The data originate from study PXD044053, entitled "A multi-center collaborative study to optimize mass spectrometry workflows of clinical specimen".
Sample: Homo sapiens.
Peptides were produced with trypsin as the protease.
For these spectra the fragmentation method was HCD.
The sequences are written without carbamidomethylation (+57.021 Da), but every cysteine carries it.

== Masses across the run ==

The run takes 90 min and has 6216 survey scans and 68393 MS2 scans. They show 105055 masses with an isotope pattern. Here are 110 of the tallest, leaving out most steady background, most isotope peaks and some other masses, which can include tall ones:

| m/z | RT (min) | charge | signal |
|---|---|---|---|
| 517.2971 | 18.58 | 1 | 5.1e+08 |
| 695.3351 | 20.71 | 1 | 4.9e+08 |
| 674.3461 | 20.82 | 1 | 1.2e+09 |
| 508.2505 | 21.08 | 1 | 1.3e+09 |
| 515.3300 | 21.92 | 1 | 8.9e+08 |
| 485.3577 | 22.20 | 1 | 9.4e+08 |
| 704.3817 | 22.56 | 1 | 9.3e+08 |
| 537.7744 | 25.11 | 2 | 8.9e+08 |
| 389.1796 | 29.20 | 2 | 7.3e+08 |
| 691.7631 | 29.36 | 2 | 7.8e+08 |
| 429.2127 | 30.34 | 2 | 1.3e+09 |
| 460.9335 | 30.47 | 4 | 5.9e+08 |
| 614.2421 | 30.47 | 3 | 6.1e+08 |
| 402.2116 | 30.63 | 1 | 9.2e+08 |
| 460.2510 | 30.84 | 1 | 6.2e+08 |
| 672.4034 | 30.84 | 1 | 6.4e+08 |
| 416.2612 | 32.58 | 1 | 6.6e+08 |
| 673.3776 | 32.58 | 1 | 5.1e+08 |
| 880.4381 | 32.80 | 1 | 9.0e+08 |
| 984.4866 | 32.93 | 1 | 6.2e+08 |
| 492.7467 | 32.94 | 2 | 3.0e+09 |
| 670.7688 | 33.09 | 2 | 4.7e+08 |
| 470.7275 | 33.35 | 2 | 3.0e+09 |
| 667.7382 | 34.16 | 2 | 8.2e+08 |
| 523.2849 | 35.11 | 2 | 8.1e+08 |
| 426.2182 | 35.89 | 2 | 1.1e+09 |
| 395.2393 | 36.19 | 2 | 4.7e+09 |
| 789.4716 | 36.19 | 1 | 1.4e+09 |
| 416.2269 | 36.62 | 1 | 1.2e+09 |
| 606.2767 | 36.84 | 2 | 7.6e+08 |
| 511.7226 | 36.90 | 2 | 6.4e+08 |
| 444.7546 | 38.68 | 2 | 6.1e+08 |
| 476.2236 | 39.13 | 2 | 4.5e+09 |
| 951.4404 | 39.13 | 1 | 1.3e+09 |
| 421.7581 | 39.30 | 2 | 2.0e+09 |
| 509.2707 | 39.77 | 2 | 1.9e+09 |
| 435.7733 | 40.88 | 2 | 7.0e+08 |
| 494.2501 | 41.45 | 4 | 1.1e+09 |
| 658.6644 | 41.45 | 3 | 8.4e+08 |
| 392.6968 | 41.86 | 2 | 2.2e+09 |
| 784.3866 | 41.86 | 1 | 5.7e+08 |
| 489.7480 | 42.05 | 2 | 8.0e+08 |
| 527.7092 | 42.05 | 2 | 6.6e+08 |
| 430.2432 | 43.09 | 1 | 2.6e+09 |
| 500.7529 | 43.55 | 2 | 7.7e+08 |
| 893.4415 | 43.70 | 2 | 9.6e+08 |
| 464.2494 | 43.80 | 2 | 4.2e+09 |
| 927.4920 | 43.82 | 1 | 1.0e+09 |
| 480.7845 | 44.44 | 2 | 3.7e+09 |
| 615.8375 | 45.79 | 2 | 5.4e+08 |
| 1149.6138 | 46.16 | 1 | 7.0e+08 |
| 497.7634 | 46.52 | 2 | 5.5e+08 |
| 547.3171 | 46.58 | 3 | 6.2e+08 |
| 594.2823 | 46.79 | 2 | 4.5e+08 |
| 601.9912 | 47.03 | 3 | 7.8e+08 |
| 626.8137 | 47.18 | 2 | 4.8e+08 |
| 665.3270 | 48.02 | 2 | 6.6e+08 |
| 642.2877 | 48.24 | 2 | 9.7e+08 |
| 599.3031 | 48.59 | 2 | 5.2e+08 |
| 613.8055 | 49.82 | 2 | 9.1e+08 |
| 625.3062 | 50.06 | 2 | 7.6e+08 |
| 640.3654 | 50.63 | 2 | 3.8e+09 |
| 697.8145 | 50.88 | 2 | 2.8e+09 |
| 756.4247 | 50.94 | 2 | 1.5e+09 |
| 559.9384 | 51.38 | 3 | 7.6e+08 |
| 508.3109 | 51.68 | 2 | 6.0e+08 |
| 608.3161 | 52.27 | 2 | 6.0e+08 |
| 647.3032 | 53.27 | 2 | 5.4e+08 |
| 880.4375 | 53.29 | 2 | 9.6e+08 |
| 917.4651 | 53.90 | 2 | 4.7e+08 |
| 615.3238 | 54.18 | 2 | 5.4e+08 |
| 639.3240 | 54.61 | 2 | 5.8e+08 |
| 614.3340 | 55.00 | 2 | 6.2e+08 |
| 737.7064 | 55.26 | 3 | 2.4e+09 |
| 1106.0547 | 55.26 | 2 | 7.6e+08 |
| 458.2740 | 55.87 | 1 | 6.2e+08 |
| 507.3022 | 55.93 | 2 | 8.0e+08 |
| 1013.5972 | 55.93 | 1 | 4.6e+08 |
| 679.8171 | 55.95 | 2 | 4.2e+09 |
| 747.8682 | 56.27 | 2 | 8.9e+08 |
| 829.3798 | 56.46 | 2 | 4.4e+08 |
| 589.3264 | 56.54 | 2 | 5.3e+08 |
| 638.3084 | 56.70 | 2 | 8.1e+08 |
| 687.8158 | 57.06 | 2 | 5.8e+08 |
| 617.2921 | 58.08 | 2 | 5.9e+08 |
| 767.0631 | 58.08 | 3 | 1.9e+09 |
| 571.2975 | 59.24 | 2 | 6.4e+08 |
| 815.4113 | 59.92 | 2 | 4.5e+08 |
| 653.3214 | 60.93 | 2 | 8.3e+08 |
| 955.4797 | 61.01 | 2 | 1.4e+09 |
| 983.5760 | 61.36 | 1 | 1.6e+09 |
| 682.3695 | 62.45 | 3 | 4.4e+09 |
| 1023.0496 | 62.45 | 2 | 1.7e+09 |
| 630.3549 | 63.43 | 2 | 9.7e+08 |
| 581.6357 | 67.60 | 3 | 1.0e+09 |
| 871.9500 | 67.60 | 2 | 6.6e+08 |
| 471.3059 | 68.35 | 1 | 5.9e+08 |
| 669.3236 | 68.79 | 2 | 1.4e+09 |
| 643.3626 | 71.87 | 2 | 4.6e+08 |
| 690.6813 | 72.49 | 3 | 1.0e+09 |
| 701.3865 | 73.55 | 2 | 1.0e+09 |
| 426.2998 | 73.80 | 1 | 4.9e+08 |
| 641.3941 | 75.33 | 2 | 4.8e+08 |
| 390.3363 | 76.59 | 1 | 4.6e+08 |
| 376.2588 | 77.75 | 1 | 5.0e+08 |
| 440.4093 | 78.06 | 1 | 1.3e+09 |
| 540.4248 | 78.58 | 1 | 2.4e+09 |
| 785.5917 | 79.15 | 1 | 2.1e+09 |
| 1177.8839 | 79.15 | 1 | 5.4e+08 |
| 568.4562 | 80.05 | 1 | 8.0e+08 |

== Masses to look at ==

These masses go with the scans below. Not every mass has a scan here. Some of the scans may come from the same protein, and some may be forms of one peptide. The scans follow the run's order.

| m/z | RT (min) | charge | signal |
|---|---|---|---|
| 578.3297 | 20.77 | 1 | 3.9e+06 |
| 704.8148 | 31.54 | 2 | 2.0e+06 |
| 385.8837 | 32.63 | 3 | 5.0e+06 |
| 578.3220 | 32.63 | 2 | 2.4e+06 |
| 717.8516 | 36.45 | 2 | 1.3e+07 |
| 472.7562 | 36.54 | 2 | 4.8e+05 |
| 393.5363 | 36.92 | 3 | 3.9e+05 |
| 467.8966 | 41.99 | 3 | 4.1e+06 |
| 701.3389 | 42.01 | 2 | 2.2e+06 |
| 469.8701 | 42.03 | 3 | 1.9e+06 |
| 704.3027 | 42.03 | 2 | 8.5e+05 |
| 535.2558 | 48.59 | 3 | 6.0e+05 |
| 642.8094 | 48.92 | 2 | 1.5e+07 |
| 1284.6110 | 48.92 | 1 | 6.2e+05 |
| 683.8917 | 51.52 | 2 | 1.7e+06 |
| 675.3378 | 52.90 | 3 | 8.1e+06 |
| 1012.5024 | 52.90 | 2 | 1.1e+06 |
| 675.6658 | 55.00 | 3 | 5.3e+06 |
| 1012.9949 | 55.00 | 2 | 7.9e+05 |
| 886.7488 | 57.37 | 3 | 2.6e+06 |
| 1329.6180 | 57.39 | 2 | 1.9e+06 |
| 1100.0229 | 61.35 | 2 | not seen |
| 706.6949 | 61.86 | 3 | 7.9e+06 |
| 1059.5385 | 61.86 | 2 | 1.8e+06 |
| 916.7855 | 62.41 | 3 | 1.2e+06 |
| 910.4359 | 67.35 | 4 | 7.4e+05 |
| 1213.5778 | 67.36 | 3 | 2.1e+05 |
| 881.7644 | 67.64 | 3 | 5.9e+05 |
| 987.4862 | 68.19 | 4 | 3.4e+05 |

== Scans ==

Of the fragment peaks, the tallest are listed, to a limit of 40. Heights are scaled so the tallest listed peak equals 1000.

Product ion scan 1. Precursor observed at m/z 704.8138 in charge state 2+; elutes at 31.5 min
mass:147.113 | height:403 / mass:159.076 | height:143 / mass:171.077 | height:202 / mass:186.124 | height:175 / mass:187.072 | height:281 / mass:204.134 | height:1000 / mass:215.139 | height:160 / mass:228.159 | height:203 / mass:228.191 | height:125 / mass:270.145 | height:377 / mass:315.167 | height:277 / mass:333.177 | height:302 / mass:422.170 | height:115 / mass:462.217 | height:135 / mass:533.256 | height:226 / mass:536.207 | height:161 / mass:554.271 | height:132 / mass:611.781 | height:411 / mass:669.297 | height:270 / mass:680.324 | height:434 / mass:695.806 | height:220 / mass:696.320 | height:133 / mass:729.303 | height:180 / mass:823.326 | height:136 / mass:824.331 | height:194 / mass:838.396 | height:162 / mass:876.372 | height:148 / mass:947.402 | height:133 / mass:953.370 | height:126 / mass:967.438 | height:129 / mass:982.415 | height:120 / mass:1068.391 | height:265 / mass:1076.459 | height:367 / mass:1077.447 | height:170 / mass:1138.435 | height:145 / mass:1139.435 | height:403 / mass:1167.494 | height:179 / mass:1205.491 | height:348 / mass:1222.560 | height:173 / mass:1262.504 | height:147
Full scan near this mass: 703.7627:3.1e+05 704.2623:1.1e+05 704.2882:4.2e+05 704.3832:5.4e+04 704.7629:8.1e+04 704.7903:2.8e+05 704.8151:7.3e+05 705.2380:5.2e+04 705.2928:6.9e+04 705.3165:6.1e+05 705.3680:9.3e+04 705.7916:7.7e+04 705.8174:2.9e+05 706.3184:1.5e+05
Match: ASPNVFNGCEEGK [very low, 25%]
What each peak is: [(147.11, "y1"), (159.08, "b2"), (186.12, "y2-H2O"), (204.13, "y2"), (315.17, "y3-H2O"), (333.18, "y3"), (462.22, "y4"), (669.30, "y12(2+)"), (695.81, "p-H2O(2+)"), (947.40, "b9"), (1076.46, "b10"), (1205.49, "b11"), (1262.50, "b12")]

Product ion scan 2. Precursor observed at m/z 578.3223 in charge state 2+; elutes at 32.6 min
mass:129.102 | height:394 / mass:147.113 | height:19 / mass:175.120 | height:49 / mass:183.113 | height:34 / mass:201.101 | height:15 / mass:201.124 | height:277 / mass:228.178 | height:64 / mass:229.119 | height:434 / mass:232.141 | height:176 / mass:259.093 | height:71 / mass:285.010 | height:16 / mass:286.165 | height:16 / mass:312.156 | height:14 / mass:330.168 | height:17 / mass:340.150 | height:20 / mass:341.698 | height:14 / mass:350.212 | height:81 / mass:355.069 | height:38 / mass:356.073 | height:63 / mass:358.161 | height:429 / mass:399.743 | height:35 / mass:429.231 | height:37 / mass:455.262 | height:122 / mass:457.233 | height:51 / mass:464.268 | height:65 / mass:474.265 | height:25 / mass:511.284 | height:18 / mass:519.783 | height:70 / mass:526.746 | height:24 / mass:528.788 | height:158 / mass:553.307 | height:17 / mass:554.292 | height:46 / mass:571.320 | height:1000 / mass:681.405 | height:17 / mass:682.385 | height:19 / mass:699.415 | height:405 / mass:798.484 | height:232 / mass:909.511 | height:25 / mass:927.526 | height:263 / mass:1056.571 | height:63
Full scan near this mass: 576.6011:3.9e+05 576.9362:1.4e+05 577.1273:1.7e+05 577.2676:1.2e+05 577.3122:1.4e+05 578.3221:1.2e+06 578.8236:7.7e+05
Match: VEEVKPLEGR [very high, 99%]
What each peak is: [(175.12, "y1"), (201.12, "a2"), (229.12, "b2"), (232.14, "y2"), (259.09, "internal-EE"), (286.17, "y5(2+)"), (330.17, "a3"), (340.15, "b3-H2O"), (350.21, "y6(2+)"), (358.16, "b3"), (399.74, "y7(2+)"), (455.26, "y8-H2O(2+)"), (457.23, "b4"), (464.27, "y8(2+)"), (474.27, "y4"), (519.78, "y9-H2O(2+)"), (528.79, "y9(2+)"), (553.31, "y5-H2O"), (554.29, "y5-NH3"), (571.32, "y5"), (681.41, "y6-H2O"), (682.39, "b6"), (699.42, "y6"), (798.48, "y7"), (909.51, "y8-H2O"), (927.53, "y8"), (1056.57, "y9")]

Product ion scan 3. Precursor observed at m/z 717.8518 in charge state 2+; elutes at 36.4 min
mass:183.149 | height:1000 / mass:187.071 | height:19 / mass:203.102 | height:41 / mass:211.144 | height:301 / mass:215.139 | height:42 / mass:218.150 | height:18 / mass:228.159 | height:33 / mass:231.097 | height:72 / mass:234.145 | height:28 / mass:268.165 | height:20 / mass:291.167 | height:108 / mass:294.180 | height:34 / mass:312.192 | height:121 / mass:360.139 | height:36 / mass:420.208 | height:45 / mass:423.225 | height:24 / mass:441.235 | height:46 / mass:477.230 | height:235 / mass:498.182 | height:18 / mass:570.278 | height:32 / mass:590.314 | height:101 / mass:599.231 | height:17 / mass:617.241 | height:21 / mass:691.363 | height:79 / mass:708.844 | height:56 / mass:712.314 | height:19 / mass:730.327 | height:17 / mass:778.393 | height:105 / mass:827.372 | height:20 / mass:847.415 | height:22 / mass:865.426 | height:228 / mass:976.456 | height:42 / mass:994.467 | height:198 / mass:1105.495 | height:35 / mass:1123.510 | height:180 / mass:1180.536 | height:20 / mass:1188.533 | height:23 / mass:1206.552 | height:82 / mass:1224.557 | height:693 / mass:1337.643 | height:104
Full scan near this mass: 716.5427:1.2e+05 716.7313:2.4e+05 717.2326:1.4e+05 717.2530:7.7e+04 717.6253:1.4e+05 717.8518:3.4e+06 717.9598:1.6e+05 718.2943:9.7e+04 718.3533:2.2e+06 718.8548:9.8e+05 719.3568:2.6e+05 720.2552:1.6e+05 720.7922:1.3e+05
Match: PITEESSTLGEGSK [very high, 99%]
What each peak is: [(183.15, "a2"), (187.07, "internal-GE"), (203.10, "internal-TE-CO"), (211.14, "b2"), (215.14, "internal-IT"), (231.10, "internal-TE"), (234.15, "y2"), (291.17, "y3"), (294.18, "b3-H2O"), (312.19, "b3"), (360.14, "internal-TEE"), (420.21, "y4"), (423.23, "b4-H2O"), (441.24, "b4"), (477.23, "y5"), (570.28, "b5"), (590.31, "y6"), (691.36, "y7"), (708.84, "p-H2O(2+)"), (778.39, "y8"), (827.37, "b8-H2O"), (847.42, "y9-H2O"), (865.43, "y9"), (976.46, "y10-H2O"), (994.47, "y10"), (1105.50, "y11-H2O"), (1123.51, "y11"), (1206.55, "y12-H2O"), (1224.56, "y12"), (1337.64, "y13")]

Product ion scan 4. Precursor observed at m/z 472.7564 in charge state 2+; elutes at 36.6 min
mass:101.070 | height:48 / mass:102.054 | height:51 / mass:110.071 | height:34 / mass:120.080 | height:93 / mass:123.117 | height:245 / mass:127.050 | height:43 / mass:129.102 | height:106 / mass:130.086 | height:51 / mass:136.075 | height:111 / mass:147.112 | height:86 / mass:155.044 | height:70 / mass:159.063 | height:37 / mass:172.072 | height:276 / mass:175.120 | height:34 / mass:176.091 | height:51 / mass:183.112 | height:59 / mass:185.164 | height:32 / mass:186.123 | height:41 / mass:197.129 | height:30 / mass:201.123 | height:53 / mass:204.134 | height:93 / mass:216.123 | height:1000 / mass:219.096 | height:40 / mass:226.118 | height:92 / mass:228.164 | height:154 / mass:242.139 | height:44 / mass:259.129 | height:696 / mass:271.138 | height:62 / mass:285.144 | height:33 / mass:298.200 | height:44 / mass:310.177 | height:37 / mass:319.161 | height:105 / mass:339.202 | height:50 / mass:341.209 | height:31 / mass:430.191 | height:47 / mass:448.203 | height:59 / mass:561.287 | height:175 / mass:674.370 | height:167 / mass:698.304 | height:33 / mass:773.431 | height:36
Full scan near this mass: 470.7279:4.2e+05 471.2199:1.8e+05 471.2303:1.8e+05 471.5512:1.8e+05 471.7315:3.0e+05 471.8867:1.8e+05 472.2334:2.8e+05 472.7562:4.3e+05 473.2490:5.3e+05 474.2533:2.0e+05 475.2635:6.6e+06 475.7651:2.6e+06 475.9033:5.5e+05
Match: GNVLLEDGK [very high, 99%]
What each peak is: [(102.05, "Imm-E"), (129.10, "y1-H2O"), (130.09, "y1-NH3"), (147.11, "y1"), (155.04, "b2-NH3"), (172.07, "b2"), (186.12, "y2-H2O"), (204.13, "y2"), (271.14, "b3"), (319.16, "y3"), (430.19, "y4-H2O"), (448.20, "y4"), (561.29, "y5"), (674.37, "y6"), (773.43, "y7")]

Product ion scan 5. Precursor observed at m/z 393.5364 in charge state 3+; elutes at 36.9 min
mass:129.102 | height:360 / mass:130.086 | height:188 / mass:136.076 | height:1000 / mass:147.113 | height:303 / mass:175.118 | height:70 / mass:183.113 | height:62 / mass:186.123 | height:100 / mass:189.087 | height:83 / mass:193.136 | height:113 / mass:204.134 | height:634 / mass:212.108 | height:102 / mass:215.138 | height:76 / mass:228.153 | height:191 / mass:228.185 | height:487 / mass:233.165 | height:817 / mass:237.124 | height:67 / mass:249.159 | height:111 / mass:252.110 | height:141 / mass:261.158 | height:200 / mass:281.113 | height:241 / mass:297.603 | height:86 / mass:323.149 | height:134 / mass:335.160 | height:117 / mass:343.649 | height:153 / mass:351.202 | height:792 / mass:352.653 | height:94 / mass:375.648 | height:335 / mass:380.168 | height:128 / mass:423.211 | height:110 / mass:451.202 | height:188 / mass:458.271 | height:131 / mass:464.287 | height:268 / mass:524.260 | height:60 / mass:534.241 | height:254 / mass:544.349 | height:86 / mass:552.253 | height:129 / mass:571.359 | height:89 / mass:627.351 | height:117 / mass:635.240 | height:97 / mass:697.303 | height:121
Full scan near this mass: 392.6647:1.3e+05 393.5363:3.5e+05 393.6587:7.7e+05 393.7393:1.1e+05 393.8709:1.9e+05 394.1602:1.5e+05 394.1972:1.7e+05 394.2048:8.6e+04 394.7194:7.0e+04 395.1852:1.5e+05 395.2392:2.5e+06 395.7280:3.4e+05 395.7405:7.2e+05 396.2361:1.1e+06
Match: GGHAGATYIFGK [very high, 99%]
What each peak is: [(129.10, "y1-H2O"), (130.09, "y1-NH3"), (136.08, "Imm-Y"), (147.11, "y1"), (186.12, "y2-H2O"), (204.13, "y2"), (233.17, "internal-IF-CO"), (252.11, "b3"), (261.16, "internal-IF"), (323.15, "b4"), (351.20, "y3"), (380.17, "b5"), (423.21, "a6"), (451.20, "b6"), (464.29, "y4"), (524.26, "a7"), (534.24, "b7-H2O"), (552.25, "b7"), (627.35, "y5"), (697.30, "b8-H2O")]

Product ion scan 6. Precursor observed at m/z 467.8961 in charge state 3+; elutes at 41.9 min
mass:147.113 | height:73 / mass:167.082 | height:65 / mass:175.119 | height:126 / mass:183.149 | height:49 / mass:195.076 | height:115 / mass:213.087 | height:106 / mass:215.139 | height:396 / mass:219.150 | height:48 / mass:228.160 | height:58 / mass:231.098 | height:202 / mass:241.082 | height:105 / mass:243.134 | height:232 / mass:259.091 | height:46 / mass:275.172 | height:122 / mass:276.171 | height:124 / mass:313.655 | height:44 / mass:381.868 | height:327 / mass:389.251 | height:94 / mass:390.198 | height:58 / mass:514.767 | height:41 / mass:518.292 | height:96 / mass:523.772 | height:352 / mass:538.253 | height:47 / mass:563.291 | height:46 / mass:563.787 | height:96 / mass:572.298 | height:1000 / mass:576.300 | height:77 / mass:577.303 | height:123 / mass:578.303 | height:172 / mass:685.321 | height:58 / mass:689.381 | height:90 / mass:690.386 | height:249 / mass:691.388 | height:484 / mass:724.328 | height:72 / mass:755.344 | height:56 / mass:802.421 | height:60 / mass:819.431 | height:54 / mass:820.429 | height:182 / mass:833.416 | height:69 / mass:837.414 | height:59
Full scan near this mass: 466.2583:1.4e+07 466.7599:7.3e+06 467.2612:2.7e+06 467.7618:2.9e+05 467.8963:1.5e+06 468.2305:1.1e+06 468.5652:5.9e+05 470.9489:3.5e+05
Match: EEPGRWEELTR [very high, 99%]
What each peak is: [(175.12, "y1"), (215.14, "internal-LT"), (231.10, "a2"), (241.08, "b2-H2O"), (243.13, "internal-EL"), (259.09, "b2"), (276.17, "y2"), (381.87, "y9(3+)"), (389.25, "y3"), (514.77, "y8-H2O(2+)"), (518.29, "y4"), (523.77, "y8(2+)"), (563.29, "y9-H2O(2+)"), (563.79, "y9-NH3(2+)"), (572.30, "y9(2+)"), (755.34, "b6"), (833.42, "y6")]

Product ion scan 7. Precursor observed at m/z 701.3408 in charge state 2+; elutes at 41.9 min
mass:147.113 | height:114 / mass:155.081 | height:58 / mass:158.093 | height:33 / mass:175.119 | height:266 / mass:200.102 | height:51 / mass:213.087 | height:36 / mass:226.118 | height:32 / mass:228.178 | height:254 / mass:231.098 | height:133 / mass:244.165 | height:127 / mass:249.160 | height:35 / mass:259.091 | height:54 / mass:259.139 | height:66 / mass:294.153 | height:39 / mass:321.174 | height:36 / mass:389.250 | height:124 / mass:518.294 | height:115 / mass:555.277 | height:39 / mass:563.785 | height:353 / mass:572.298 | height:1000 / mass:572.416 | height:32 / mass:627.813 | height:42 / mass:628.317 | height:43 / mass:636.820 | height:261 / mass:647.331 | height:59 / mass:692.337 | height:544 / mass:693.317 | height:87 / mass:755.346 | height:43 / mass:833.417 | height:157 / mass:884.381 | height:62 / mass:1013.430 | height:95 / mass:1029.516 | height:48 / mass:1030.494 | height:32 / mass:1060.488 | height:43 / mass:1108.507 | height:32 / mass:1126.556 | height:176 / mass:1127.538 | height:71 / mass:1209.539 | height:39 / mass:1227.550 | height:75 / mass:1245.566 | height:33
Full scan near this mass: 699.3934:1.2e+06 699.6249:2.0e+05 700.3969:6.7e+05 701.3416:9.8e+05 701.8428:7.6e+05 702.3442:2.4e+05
The same neutral mass as scan 6, at another charge and at about the same time. Recurring here: that scan's b2, b6, y1, y3, y4, y6 and y9(2+).
Match: EEPGRWEELTR [very high, 99%]
What each peak is: [(155.08, "internal-PG"), (158.09, "y1-NH3"), (175.12, "y1"), (231.10, "a2"), (259.09, "b2"), (259.14, "y2-NH3"), (389.25, "y3"), (518.29, "y4"), (563.79, "y9-NH3(2+)"), (572.30, "y9(2+)"), (627.81, "y10-H2O(2+)"), (628.32, "y10-H2O(2+) M+1"), (636.82, "y10(2+)"), (647.33, "y5"), (692.34, "p-H2O(2+)"), (755.35, "b6"), (833.42, "y6"), (884.38, "b7"), (1013.43, "b8"), (1029.52, "y8-NH3"), (1108.51, "b9-H2O"), (1126.56, "y9-NH3"), (1209.54, "b10-H2O"), (1227.55, "b10")]

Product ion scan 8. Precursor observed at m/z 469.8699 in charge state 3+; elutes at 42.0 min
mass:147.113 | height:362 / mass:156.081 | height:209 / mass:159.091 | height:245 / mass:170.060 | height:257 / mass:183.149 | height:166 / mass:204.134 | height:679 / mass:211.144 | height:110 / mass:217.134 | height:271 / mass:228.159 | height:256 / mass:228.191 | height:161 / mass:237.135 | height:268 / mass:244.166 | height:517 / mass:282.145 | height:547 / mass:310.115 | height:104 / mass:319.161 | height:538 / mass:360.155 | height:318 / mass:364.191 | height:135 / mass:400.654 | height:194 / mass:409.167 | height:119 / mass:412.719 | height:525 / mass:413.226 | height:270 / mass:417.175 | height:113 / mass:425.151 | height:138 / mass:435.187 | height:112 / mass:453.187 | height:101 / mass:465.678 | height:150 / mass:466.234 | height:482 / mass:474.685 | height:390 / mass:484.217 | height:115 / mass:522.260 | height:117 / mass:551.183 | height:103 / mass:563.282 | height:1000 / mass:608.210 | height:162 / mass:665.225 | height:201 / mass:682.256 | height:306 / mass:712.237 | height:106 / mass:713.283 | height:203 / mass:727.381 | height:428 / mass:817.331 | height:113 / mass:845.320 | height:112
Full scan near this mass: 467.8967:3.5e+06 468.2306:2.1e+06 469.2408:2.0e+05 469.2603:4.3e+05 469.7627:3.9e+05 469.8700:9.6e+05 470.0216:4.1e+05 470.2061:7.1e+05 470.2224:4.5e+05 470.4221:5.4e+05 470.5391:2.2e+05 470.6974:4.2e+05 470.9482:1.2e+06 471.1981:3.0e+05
Match: WEHGDGYPFDGK [very high, 99%]
What each peak is: [(147.11, "y1"), (159.09, "Imm-W"), (204.13, "y2"), (282.15, "y5(2+)"), (310.12, "internal-HGD"), (319.16, "y3"), (360.16, "internal-PFD"), (417.18, "internal-PFDG"), (453.19, "b3"), (466.23, "y4"), (563.28, "y5"), (682.26, "b6"), (817.33, "a7"), (845.32, "b7")]

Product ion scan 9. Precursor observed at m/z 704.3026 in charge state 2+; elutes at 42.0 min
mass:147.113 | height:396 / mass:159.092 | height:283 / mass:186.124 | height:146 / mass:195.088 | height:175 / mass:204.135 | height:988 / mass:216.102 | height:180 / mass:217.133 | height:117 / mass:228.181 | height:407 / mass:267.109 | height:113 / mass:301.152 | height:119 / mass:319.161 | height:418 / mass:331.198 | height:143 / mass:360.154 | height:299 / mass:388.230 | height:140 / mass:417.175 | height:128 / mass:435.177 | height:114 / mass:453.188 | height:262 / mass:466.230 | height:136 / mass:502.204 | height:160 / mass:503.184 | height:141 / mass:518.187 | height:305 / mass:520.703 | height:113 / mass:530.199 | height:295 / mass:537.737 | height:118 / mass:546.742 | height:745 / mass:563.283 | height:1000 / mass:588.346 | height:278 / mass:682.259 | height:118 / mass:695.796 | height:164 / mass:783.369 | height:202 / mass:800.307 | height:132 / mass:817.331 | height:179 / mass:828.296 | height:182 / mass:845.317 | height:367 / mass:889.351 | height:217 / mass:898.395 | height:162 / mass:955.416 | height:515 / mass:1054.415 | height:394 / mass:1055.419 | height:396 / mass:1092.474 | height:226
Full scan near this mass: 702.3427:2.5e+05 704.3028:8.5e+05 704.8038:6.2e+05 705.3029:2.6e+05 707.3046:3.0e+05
Same neutral mass as scan 8, in a different charge state and at about the same time. The peaks in common include scan 8's b3, b6, b7, y1, y2, y3, y4 and y5.
Match: WEHGDGYPFDGK [very high, 99%]
What each peak is: [(147.11, "y1"), (159.09, "Imm-W"), (186.12, "y2-H2O"), (195.09, "internal-HG"), (204.14, "y2"), (267.11, "internal-EH"), (301.15, "y3-H2O"), (319.16, "y3"), (360.15, "internal-PFD"), (417.18, "internal-PFDG"), (435.18, "b3-H2O"), (453.19, "b3"), (466.23, "y4"), (537.74, "y10-H2O(2+)"), (546.74, "y10(2+)"), (563.28, "y5"), (682.26, "b6"), (695.80, "p-NH3(2+)"), (783.37, "y7"), (817.33, "a7"), (845.32, "b7"), (898.40, "y8"), (955.42, "y9"), (1092.47, "y10")]

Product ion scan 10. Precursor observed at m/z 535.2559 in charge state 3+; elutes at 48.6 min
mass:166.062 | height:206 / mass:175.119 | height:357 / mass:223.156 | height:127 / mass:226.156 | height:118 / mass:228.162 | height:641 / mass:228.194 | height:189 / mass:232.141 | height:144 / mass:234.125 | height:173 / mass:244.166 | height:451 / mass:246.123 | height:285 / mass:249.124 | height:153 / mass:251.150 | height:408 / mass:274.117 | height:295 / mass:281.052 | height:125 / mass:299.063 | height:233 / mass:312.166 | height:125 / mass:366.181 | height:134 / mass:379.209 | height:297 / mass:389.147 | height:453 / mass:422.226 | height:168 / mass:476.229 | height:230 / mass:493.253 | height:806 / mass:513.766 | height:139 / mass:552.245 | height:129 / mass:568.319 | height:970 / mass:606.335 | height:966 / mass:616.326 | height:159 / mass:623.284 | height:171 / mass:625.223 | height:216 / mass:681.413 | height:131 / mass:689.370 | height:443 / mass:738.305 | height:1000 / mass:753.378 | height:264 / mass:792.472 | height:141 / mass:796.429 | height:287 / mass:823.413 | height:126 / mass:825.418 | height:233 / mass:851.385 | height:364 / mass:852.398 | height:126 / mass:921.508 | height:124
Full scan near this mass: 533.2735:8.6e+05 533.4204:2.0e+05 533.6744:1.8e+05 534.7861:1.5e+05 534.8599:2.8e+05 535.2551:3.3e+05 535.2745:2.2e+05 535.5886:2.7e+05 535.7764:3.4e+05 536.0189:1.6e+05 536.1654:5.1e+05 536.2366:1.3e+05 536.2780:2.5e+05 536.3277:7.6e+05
Match: IHDGEADIM[Oxidation]INFGR [very high, 99%]
What each peak is: [(175.12, "y1"), (223.16, "a2"), (232.14, "y2"), (251.15, "b2"), (366.18, "b3"), (379.21, "y3"), (476.23, "y4-NH3"), (493.25, "y4"), (552.25, "b5"), (606.34, "y5"), (623.28, "b6"), (689.37, "y6-CH4SO"), (738.31, "b7"), (753.38, "y6"), (851.39, "b8")]

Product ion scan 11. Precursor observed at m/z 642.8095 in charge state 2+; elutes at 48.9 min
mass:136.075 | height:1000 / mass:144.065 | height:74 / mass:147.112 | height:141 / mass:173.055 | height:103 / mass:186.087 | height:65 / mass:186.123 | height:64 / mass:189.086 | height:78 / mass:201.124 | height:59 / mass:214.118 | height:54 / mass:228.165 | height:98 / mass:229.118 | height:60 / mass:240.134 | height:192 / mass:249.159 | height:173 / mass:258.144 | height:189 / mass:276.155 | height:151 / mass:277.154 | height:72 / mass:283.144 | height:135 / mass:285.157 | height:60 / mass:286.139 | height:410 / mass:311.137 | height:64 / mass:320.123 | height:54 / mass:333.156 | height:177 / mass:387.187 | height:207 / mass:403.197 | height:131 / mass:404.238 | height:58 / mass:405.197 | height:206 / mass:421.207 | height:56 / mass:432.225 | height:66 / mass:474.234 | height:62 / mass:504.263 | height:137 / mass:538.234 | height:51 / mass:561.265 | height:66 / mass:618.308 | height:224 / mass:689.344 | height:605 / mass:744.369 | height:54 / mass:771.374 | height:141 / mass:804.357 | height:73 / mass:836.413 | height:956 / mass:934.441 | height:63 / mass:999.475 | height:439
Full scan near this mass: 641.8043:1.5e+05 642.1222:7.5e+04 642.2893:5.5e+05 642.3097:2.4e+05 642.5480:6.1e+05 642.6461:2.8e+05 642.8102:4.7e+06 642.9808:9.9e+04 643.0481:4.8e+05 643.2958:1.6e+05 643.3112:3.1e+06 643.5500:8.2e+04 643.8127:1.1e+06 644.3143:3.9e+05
Match: GDLYFANVEEK [very high, 99%]
What each peak is: [(136.08, "Imm-Y"), (147.11, "y1"), (173.06, "b2"), (186.09, "internal-AN"), (186.12, "internal-NV-CO"), (201.12, "internal-DL-CO"), (214.12, "internal-NV"), (229.12, "internal-DL"), (249.16, "internal-LY-CO"), (258.14, "a3"), (276.16, "y2"), (277.15, "internal-LY"), (283.14, "internal-YF-CO"), (285.16, "internal-ANV"), (286.14, "b3"), (311.14, "internal-YF"), (333.16, "internal-FAN"), (387.19, "y3-H2O"), (405.20, "y3"), (432.23, "internal-FANV"), (504.26, "y4"), (618.31, "y5"), (689.34, "y6"), (836.41, "y7"), (999.48, "y8")]

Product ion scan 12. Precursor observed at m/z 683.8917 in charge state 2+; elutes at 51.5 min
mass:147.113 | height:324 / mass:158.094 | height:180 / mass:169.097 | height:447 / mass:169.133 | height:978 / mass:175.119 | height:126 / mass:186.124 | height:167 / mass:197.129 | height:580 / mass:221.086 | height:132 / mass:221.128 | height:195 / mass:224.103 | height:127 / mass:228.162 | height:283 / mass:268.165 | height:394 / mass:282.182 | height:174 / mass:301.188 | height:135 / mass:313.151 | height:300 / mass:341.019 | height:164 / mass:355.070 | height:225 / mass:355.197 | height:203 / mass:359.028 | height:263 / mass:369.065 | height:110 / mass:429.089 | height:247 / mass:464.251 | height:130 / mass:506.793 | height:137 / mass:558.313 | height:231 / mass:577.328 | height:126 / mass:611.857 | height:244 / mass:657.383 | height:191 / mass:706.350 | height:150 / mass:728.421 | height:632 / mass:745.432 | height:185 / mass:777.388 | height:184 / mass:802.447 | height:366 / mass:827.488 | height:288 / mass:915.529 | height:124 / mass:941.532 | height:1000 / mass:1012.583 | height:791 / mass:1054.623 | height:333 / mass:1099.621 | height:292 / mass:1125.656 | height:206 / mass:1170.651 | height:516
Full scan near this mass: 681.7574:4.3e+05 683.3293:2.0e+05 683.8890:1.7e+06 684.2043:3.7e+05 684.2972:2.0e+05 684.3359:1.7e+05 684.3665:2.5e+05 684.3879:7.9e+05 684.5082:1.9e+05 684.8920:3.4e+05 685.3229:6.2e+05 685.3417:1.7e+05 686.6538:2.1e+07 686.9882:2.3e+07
Match: no peptide assigned
Seems to contain ions of: GSPAINVAVHVFR (2+), giving y1 175.12, b4 313.15, y4 558.31, y5 657.38, y6 728.42, y7 827.49, y8 941.53, y9 1054.62, y10 1125.66

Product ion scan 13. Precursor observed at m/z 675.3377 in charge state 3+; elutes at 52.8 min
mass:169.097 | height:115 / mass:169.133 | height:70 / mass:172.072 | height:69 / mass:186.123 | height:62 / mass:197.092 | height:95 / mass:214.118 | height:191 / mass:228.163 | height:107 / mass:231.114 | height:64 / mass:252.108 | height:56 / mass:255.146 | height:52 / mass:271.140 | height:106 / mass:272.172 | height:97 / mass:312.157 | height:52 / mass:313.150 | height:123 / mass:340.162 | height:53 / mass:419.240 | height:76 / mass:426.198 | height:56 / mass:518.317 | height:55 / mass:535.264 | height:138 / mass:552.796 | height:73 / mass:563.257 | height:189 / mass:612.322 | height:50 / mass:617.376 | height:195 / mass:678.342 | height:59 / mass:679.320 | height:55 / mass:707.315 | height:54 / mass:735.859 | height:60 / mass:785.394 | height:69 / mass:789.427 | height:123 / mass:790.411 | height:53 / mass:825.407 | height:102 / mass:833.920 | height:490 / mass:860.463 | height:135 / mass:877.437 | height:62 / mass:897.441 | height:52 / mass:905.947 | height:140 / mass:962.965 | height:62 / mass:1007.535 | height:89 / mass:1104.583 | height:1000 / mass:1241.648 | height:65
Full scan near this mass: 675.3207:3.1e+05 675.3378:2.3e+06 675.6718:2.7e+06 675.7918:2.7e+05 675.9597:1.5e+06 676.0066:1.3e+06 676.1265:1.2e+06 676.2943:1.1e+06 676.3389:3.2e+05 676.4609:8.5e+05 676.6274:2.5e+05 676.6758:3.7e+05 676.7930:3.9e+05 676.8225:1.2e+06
Match: VNGSPVDNHPFAGDVVFPR [very high, 99%]
What each peak is: [(172.07, "internal-NG"), (186.12, "a2"), (197.09, "b2-NH3"), (214.12, "b2"), (252.11, "internal-NH"), (255.15, "y2-NH3"), (271.14, "b3"), (272.17, "y2"), (312.16, "internal-PVD"), (340.16, "b4-H2O"), (419.24, "y3"), (426.20, "internal-PVDN"), (552.80, "y10(2+)"), (563.26, "internal-PVDNH"), (612.32, "y11-H2O(2+)"), (617.38, "y5"), (678.34, "y12(2+)"), (735.86, "y13(2+)"), (785.39, "y14(2+)"), (789.43, "y7"), (825.41, "y15-NH3(2+)"), (833.92, "y15(2+)"), (860.46, "y8"), (877.44, "y16(2+)"), (897.44, "y17-NH3(2+)"), (905.95, "y17(2+)"), (962.97, "y18(2+)"), (1007.54, "y9"), (1104.58, "y10"), (1241.65, "y11")]

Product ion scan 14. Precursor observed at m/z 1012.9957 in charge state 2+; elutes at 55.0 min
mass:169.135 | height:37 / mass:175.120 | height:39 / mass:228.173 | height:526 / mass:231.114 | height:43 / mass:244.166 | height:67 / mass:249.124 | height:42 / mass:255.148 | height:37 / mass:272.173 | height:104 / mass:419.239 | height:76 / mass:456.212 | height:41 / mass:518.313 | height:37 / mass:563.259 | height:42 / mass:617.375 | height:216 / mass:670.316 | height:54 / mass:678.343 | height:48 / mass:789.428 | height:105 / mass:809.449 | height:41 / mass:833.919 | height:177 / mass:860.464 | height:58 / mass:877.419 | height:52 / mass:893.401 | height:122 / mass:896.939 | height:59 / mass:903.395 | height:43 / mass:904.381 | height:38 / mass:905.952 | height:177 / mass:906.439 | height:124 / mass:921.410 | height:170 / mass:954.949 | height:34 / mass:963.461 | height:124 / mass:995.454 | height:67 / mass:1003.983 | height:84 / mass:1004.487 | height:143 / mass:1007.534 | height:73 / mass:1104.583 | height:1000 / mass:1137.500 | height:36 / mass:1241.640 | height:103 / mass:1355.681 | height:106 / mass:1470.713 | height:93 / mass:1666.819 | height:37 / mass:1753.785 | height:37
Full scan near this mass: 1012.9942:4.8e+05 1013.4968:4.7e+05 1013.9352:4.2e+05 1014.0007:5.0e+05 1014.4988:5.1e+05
Against scan 13, this peptide measures about 0.99 Da heavier. Shared peaks include scan 13's y7, y8, y9, y10, y11, y12(2+), y15(2+) and y17(2+). Moved by the same mass, divided by the ion's charge: scan 13's y18(2+) to 963.46.
Match: VN[Deamidated]GSPVDNHPFAGDVVFPR [high, 95%]
What each peak is: [(175.12, "y1"), (255.15, "y2-NH3"), (272.17, "y2"), (419.24, "y3"), (456.21, "b5"), (518.31, "y4"), (563.26, "internal-PVDNH"), (617.38, "y5"), (670.32, "b7"), (678.34, "y12(2+)"), (789.43, "y7"), (833.92, "y15(2+)"), (860.46, "y8"), (877.42, "b17(2+)"), (896.94, "y17-H2O(2+)"), (903.40, "b9-H2O"), (904.38, "b9-NH3"), (905.95, "y17(2+)"), (921.41, "b9"), (954.95, "y18-NH3(2+)"), (963.46, "y18(2+)"), (1003.98, "p-H2O(2+)"), (1004.49, "p-NH3(2+)"), (1007.53, "y9"), (1104.58, "y10"), (1241.64, "y11"), (1355.68, "y12"), (1470.71, "y13"), (1666.82, "y15"), (1753.79, "b17")]

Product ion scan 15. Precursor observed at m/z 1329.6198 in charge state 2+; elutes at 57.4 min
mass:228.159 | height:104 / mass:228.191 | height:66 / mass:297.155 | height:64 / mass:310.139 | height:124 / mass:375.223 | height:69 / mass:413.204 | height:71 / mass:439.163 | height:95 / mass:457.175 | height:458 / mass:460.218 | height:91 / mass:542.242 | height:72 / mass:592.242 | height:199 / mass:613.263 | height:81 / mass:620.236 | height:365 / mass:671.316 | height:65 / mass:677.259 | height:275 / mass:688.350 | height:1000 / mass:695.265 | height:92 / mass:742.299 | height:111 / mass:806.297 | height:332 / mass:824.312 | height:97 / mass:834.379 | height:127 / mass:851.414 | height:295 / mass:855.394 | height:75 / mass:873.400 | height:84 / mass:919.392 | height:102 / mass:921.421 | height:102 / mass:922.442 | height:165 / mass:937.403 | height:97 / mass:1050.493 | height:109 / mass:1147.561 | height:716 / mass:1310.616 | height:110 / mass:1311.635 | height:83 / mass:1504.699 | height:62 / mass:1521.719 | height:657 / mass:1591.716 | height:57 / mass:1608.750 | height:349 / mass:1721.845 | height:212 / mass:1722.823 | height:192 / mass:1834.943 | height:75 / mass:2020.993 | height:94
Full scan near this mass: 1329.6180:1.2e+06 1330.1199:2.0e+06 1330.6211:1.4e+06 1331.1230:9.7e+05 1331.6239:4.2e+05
Match: EPTM[Oxidation]YGEILSPNYPQAYPSEVEK [very high, 98%]
What each peak is: [(297.16, "internal-PQA"), (310.14, "b3-H2O"), (375.22, "y3"), (413.20, "internal-PSEV"), (457.18, "b4-H2O"), (460.22, "internal-YPQA"), (542.24, "internal-PSEVE"), (620.24, "b5-H2O"), (671.32, "y6-NH3"), (677.26, "b6-H2O"), (688.35, "y6"), (695.27, "b6"), (806.30, "b7-H2O"), (824.31, "b7"), (834.38, "y7-NH3"), (851.41, "y7"), (873.40, "b8-CH4SO"), (919.39, "b8-H2O"), (922.44, "y8"), (937.40, "b8"), (1050.49, "b9"), (1147.56, "y10"), (1310.62, "y11"), (1504.70, "y13-NH3"), (1521.72, "y13"), (1591.72, "b14-NH3"), (1608.75, "b14"), (1721.85, "y15"), (1834.94, "y16"), (2020.99, "y18")]

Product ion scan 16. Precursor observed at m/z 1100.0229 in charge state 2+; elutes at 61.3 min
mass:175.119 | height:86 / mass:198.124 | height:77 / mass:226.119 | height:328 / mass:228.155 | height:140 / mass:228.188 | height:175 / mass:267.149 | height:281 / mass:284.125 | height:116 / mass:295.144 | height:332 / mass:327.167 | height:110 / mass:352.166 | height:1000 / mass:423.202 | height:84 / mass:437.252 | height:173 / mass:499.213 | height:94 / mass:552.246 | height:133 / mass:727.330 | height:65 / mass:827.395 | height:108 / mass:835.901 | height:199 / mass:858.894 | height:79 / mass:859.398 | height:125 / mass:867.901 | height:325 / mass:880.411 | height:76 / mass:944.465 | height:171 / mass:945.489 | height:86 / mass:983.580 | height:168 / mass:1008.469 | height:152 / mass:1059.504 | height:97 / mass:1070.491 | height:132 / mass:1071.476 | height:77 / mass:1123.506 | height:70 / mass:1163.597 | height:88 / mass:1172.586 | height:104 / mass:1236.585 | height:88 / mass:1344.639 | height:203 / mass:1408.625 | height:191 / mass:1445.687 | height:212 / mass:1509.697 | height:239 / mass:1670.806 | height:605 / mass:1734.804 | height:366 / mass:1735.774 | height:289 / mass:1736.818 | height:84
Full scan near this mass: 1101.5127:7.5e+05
Match: FFGLPQTGDLDQNTIETM[Oxidation]R [very high, 99%]
What each peak is: [(175.12, "y1"), (198.12, "internal-PQ-CO"), (226.12, "internal-PQ"), (267.15, "a2"), (295.14, "b2"), (327.17, "internal-PQT"), (352.17, "b3"), (423.20, "y3"), (499.21, "internal-PQTGD"), (552.25, "y4"), (835.90, "y15-CH4SO(2+)"), (858.89, "y15-H2O(2+)"), (859.40, "y15-NH3(2+)"), (867.90, "y15(2+)"), (880.41, "y7"), (1008.47, "y8"), (1059.50, "y9-CH4SO"), (1123.51, "y9"), (1172.59, "y10-CH4SO"), (1236.59, "y10"), (1344.64, "y12-CH4SO"), (1408.63, "y12"), (1445.69, "y13-CH4SO"), (1509.70, "y13"), (1670.81, "y15-CH4SO"), (1734.80, "y15")]

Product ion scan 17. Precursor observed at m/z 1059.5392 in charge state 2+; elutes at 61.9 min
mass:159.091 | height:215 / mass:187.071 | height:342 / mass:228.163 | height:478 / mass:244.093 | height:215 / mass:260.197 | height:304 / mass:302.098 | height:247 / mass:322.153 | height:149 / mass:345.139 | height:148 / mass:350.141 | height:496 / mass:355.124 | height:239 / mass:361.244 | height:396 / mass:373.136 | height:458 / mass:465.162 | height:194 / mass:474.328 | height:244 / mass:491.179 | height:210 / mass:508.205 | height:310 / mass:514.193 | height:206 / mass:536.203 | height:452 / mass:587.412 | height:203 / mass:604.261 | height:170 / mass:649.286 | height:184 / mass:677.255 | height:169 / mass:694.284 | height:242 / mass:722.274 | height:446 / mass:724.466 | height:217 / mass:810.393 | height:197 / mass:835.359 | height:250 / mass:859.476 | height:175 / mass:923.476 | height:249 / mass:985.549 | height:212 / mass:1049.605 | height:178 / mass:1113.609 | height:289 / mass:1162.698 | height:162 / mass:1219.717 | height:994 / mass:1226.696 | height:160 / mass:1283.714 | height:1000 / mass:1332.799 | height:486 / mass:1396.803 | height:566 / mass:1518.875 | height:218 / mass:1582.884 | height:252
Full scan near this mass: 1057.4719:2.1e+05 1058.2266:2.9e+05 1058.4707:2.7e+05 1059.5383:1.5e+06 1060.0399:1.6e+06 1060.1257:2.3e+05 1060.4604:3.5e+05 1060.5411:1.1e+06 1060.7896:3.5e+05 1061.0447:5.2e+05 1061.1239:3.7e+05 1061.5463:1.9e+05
Match: ADGEYWLGLQNM[Oxidation]HLLTLK [very high, 99%]
What each peak is: [(159.09, "Imm-W"), (187.07, "b2"), (244.09, "b3"), (260.20, "y2"), (302.10, "internal-DGE"), (345.14, "a4"), (355.12, "b4-H2O"), (361.24, "y3"), (373.14, "b4"), (465.16, "internal-DGEY"), (474.33, "y4"), (508.21, "a5"), (536.20, "b5"), (587.41, "y5"), (694.28, "a6"), (722.27, "b6"), (724.47, "y6"), (835.36, "b7"), (985.55, "y8"), (1049.61, "y9-CH4SO"), (1113.61, "y9"), (1162.70, "y10-CH4SO"), (1219.72, "y11-CH4SO"), (1226.70, "y10"), (1283.71, "y11"), (1332.80, "y12-CH4SO"), (1396.80, "y12"), (1518.88, "y13-CH4SO"), (1582.88, "y13")]

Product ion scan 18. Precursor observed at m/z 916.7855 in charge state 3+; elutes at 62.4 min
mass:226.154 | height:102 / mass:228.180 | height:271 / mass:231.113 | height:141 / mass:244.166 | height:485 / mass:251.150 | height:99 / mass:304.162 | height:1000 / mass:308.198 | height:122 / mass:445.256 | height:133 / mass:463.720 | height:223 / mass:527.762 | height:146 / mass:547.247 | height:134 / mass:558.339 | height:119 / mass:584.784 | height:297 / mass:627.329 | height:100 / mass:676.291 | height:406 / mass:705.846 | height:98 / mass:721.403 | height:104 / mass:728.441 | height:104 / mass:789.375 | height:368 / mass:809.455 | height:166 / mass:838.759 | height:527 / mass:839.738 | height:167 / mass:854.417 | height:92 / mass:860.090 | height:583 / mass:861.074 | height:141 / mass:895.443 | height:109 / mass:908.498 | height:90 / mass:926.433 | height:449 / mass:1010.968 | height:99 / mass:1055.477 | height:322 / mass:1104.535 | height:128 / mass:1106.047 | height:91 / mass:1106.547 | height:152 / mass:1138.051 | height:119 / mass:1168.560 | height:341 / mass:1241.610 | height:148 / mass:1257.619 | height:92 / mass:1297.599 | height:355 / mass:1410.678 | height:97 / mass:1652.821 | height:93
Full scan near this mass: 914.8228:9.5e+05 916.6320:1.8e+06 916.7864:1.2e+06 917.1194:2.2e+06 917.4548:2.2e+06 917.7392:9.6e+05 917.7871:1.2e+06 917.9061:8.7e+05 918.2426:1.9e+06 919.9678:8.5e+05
Match: GLPPLHIYWM[Oxidation]NIELEHIEQDER [high, 90%]
What each peak is: [(251.15, "internal-LH"), (304.16, "y2"), (308.20, "internal-LPP"), (445.26, "internal-PPLH"), (463.72, "y7(2+)"), (547.25, "y4"), (558.34, "internal-PPLHI"), (584.78, "y9(2+)"), (676.29, "y5"), (705.85, "y11(2+)"), (721.40, "internal-PPLHIY"), (728.44, "b7"), (789.38, "y6"), (860.09, "y20(3+)"), (926.43, "y7"), (1055.48, "y8"), (1168.56, "y9"), (1297.60, "y10"), (1410.68, "y11")]

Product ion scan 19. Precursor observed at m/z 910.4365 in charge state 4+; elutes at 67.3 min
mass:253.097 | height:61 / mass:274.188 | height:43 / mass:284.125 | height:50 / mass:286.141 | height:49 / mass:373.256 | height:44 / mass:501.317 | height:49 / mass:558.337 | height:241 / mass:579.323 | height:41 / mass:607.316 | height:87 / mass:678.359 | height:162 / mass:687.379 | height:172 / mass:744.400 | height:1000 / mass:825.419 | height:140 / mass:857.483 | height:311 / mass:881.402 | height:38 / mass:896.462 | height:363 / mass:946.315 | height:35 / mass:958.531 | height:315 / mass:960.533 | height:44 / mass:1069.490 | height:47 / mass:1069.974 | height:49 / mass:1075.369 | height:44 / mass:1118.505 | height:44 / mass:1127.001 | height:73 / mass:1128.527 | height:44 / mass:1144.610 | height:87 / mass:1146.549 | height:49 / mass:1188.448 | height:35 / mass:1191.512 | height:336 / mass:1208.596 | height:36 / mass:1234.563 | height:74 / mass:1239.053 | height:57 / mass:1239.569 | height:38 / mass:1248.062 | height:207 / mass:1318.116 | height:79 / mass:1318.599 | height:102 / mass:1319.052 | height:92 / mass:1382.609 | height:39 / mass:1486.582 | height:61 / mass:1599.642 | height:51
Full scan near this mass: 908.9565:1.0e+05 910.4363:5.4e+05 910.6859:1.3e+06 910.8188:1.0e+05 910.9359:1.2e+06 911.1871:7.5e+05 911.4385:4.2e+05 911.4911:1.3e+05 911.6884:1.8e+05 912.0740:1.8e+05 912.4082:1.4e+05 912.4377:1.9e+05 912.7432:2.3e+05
Match: DGLLAHAFAPGTGVGGDSHFDDDELWTLGEGQVVR [very high, 99%]
What each peak is: [(274.19, "y2"), (286.14, "b3"), (373.26, "y3"), (501.32, "y4"), (558.34, "y5"), (579.32, "a6"), (607.32, "b6"), (678.36, "b7"), (687.38, "y6"), (744.40, "y7"), (825.42, "b8"), (857.48, "y8"), (896.46, "b9"), (958.53, "y9"), (1069.49, "b22(2+)"), (1127.00, "b23(2+)"), (1144.61, "y10"), (1191.51, "b24(2+)"), (1208.60, "b13"), (1239.05, "b25-H2O(2+)"), (1248.06, "b25(2+)"), (1382.61, "b27-H2O(2+)")]

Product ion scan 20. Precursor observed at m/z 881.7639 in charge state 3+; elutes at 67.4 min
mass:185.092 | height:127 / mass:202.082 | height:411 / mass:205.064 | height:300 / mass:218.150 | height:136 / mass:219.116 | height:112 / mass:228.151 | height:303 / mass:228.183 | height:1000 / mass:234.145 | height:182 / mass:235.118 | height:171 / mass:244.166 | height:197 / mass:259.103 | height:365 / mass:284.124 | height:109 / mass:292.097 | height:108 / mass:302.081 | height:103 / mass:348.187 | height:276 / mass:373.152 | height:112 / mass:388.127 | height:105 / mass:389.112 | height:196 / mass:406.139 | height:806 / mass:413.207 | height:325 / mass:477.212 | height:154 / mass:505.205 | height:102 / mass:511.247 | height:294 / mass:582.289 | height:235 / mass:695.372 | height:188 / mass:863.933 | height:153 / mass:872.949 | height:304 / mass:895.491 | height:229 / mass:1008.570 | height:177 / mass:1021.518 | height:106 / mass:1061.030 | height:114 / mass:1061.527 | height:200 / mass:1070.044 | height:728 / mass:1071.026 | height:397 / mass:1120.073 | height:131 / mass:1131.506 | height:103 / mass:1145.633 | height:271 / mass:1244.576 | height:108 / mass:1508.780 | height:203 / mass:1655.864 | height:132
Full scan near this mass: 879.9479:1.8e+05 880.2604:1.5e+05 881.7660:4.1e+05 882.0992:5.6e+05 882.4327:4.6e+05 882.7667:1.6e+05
Match: NSGM[Oxidation]VPSLDAFSEFHLTVLAYNSK [very high, 99%]
What each peak is: [(185.09, "internal-PS"), (202.08, "b2"), (205.06, "internal-GM[Oxidation]"), (234.15, "y2"), (259.10, "b3"), (292.10, "internal-SGM[Oxidation]"), (348.19, "y3"), (388.13, "b4-H2O"), (389.11, "b4-NH3"), (406.14, "b4"), (477.21, "a5"), (505.21, "b5"), (511.25, "y4"), (582.29, "y5"), (695.37, "y6"), (863.93, "y15(2+)"), (895.49, "y8"), (1008.57, "y9"), (1021.52, "y18(2+)"), (1061.03, "y19-H2O(2+)"), (1061.53, "y19-NH3(2+)"), (1070.04, "y19(2+)"), (1145.63, "y10"), (1508.78, "y13"), (1655.86, "y14")]

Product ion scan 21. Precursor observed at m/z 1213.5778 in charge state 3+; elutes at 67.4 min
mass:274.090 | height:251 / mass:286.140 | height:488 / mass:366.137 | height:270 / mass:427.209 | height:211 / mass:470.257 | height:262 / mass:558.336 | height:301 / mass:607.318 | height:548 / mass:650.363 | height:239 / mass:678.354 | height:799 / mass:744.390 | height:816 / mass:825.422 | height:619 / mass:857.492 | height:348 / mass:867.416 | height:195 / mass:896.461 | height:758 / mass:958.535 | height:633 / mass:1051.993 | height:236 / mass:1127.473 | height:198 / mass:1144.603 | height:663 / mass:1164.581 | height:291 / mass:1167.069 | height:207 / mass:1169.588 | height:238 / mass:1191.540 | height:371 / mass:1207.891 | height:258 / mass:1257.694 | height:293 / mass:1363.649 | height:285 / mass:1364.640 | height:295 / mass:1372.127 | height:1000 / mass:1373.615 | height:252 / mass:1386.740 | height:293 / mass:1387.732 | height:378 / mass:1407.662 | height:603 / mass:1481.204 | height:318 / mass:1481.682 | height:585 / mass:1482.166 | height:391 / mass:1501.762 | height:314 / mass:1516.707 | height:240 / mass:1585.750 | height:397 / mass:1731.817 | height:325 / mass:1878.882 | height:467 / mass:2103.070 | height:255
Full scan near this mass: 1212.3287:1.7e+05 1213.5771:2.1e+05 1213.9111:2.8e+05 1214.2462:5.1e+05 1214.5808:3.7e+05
Same neutral mass as scan 19, at another charge and at about the same time. Recurring here: that scan's b7, b8, b9, y5, y7, y8, y9 and y10.
Match: DGLLAHAFAPGTGVGGDSHFDDDELWTLGEGQVVR [very high, 99%]
What each peak is: [(286.14, "b3"), (427.21, "internal-AHAF"), (470.26, "b5"), (558.34, "y5"), (607.32, "b6"), (650.36, "a7"), (678.35, "b7"), (744.39, "y7"), (825.42, "b8"), (857.49, "y8"), (896.46, "b9"), (958.54, "y9"), (1051.99, "y18(2+)"), (1144.60, "y10"), (1191.54, "b24(2+)"), (1207.89, "p-NH3(3+)"), (1257.69, "y11"), (1372.13, "y26(2+)"), (1386.74, "y12"), (1387.73, "y12 M+1"), (1407.66, "y27(2+)"), (1481.20, "y28(2+)"), (1501.76, "y13"), (1516.71, "y29(2+)"), (1731.82, "y15"), (1878.88, "y16")]

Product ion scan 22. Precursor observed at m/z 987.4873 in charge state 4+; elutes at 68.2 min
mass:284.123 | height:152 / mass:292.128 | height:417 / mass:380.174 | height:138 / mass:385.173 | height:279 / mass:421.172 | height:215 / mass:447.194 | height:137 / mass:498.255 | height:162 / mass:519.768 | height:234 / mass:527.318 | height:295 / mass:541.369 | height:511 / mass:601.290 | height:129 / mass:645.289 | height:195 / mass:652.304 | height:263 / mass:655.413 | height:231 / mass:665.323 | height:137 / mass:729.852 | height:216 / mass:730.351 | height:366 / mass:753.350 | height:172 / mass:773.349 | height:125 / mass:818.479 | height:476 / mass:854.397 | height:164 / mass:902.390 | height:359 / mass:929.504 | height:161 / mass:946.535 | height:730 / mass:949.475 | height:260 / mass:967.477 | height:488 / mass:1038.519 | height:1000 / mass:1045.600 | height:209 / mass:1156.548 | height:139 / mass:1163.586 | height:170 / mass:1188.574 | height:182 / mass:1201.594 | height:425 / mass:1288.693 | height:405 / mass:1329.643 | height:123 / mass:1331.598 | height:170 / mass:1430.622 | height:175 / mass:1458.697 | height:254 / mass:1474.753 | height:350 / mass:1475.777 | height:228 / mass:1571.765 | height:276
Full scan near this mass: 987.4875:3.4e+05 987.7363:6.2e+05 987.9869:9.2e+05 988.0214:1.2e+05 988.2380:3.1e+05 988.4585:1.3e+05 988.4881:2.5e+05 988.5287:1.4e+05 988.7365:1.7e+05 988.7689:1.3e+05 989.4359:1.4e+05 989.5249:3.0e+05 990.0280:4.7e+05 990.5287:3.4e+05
Match: GGASEHITTLAYQELPTADLM[Oxidation]QEWGDAVQYNPAIIK [high, 90%]
What each peak is: [(292.13, "internal-YQ"), (385.17, "internal-PTAD"), (421.17, "internal-YQE"), (498.26, "internal-PTADL"), (519.77, "b11(2+)"), (541.37, "y5"), (601.29, "b12(2+)"), (645.29, "internal-PTADLM[Oxidation]"), (652.30, "b7"), (655.41, "y6"), (665.32, "b13(2+)"), (729.85, "b14(2+)"), (730.35, "b14(2+) M+1"), (753.35, "b8"), (818.48, "y7"), (854.40, "b9"), (929.50, "y8-NH3"), (946.54, "y8"), (949.48, "b10-H2O"), (967.48, "b10"), (1038.52, "b11"), (1045.60, "y9"), (1188.57, "y21(2+)"), (1201.59, "b12"), (1288.69, "y12"), (1329.64, "b13"), (1458.70, "b14"), (1474.75, "y13"), (1571.77, "b15")]

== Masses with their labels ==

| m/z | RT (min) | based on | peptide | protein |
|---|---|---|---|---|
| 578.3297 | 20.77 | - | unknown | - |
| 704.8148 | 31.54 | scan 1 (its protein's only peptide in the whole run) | ASPNVFNGCEEGK (only a guess) | MINDY4B, if the peptide is right (rests on one peptide) |
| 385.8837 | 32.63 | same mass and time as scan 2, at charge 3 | VEEVKPLEGR | CHL1 |
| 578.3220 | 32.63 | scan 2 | VEEVKPLEGR | CHL1 |
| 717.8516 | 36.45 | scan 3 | PITEESSTLGEGSK | CHL1 |
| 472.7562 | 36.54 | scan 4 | GNVLLEDGK | SEMA4B |
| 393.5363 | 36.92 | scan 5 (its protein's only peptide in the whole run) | GGHAGATYIFGK | NRXN3 (rests on one peptide) |
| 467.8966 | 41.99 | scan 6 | EEPGRWEELTR | CHL1 |
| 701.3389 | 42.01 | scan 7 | EEPGRWEELTR | CHL1 |
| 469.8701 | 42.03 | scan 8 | WEHGDGYPFDGK | MMP2 |
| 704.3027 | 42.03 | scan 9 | WEHGDGYPFDGK | MMP2 |
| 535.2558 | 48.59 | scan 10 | IHDGEADIM[Oxidation]INFGR | MMP2 |
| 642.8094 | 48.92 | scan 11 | GDLYFANVEEK | CHL1 |
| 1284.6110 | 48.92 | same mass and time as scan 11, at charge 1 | GDLYFANVEEK | CHL1 |
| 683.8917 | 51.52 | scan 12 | unknown | - |
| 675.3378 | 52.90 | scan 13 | VNGSPVDNHPFAGDVVFPR | CHL1 |
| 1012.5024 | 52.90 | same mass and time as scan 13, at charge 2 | VNGSPVDNHPFAGDVVFPR | CHL1 |
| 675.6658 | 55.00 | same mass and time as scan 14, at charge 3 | VN[Deamidated]GSPVDNHPFAGDVVFPR | CHL1 |
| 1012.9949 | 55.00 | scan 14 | VN[Deamidated]GSPVDNHPFAGDVVFPR | CHL1 |
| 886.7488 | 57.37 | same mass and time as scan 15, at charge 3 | EPTM[Oxidation]YGEILSPNYPQAYPSEVEK | C1S |
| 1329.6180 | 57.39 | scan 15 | EPTM[Oxidation]YGEILSPNYPQAYPSEVEK | C1S |
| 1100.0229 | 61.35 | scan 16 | FFGLPQTGDLDQNTIETM[Oxidation]R | MMP2 |
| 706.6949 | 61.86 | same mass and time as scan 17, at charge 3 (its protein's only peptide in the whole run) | ADGEYWLGLQNM[Oxidation]HLLTLK | MFAP4 (rests on one peptide) |
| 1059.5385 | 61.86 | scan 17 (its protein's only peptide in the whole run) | ADGEYWLGLQNM[Oxidation]HLLTLK | MFAP4 (rests on one peptide) |
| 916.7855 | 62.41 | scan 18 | GLPPLHIYWM[Oxidation]NIELEHIEQDER | CHL1 |
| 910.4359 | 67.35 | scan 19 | DGLLAHAFAPGTGVGGDSHFDDDELWTLGEGQVVR | MMP2 |
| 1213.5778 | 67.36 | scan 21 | DGLLAHAFAPGTGVGGDSHFDDDELWTLGEGQVVR | MMP2 |
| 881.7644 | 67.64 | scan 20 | NSGM[Oxidation]VPSLDAFSEFHLTVLAYNSK | CHL1 |
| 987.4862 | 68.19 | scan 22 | GGASEHITTLAYQELPTADLM[Oxidation]QEWGDAVQYNPAIIK | C8B |

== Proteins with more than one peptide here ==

- Scans 2, 3, 6, 7, 11, 13, 14, 18 and 20: 7 peptides of Neural cell adhesion molecule L1-like protein (CHL1, O00533). These scans cover residues 158-179, 186-196, 366-384, 460-469, 654-664, 875-898 and 1004-1017 of its 1208 residues.
- Scans 8, 9, 10, 16, 19 and 21: 4 peptides of 72 kDa type IV collagenase (MMP2, P08253). These scans cover residues 80-98 and 162-222 of its 660 residues.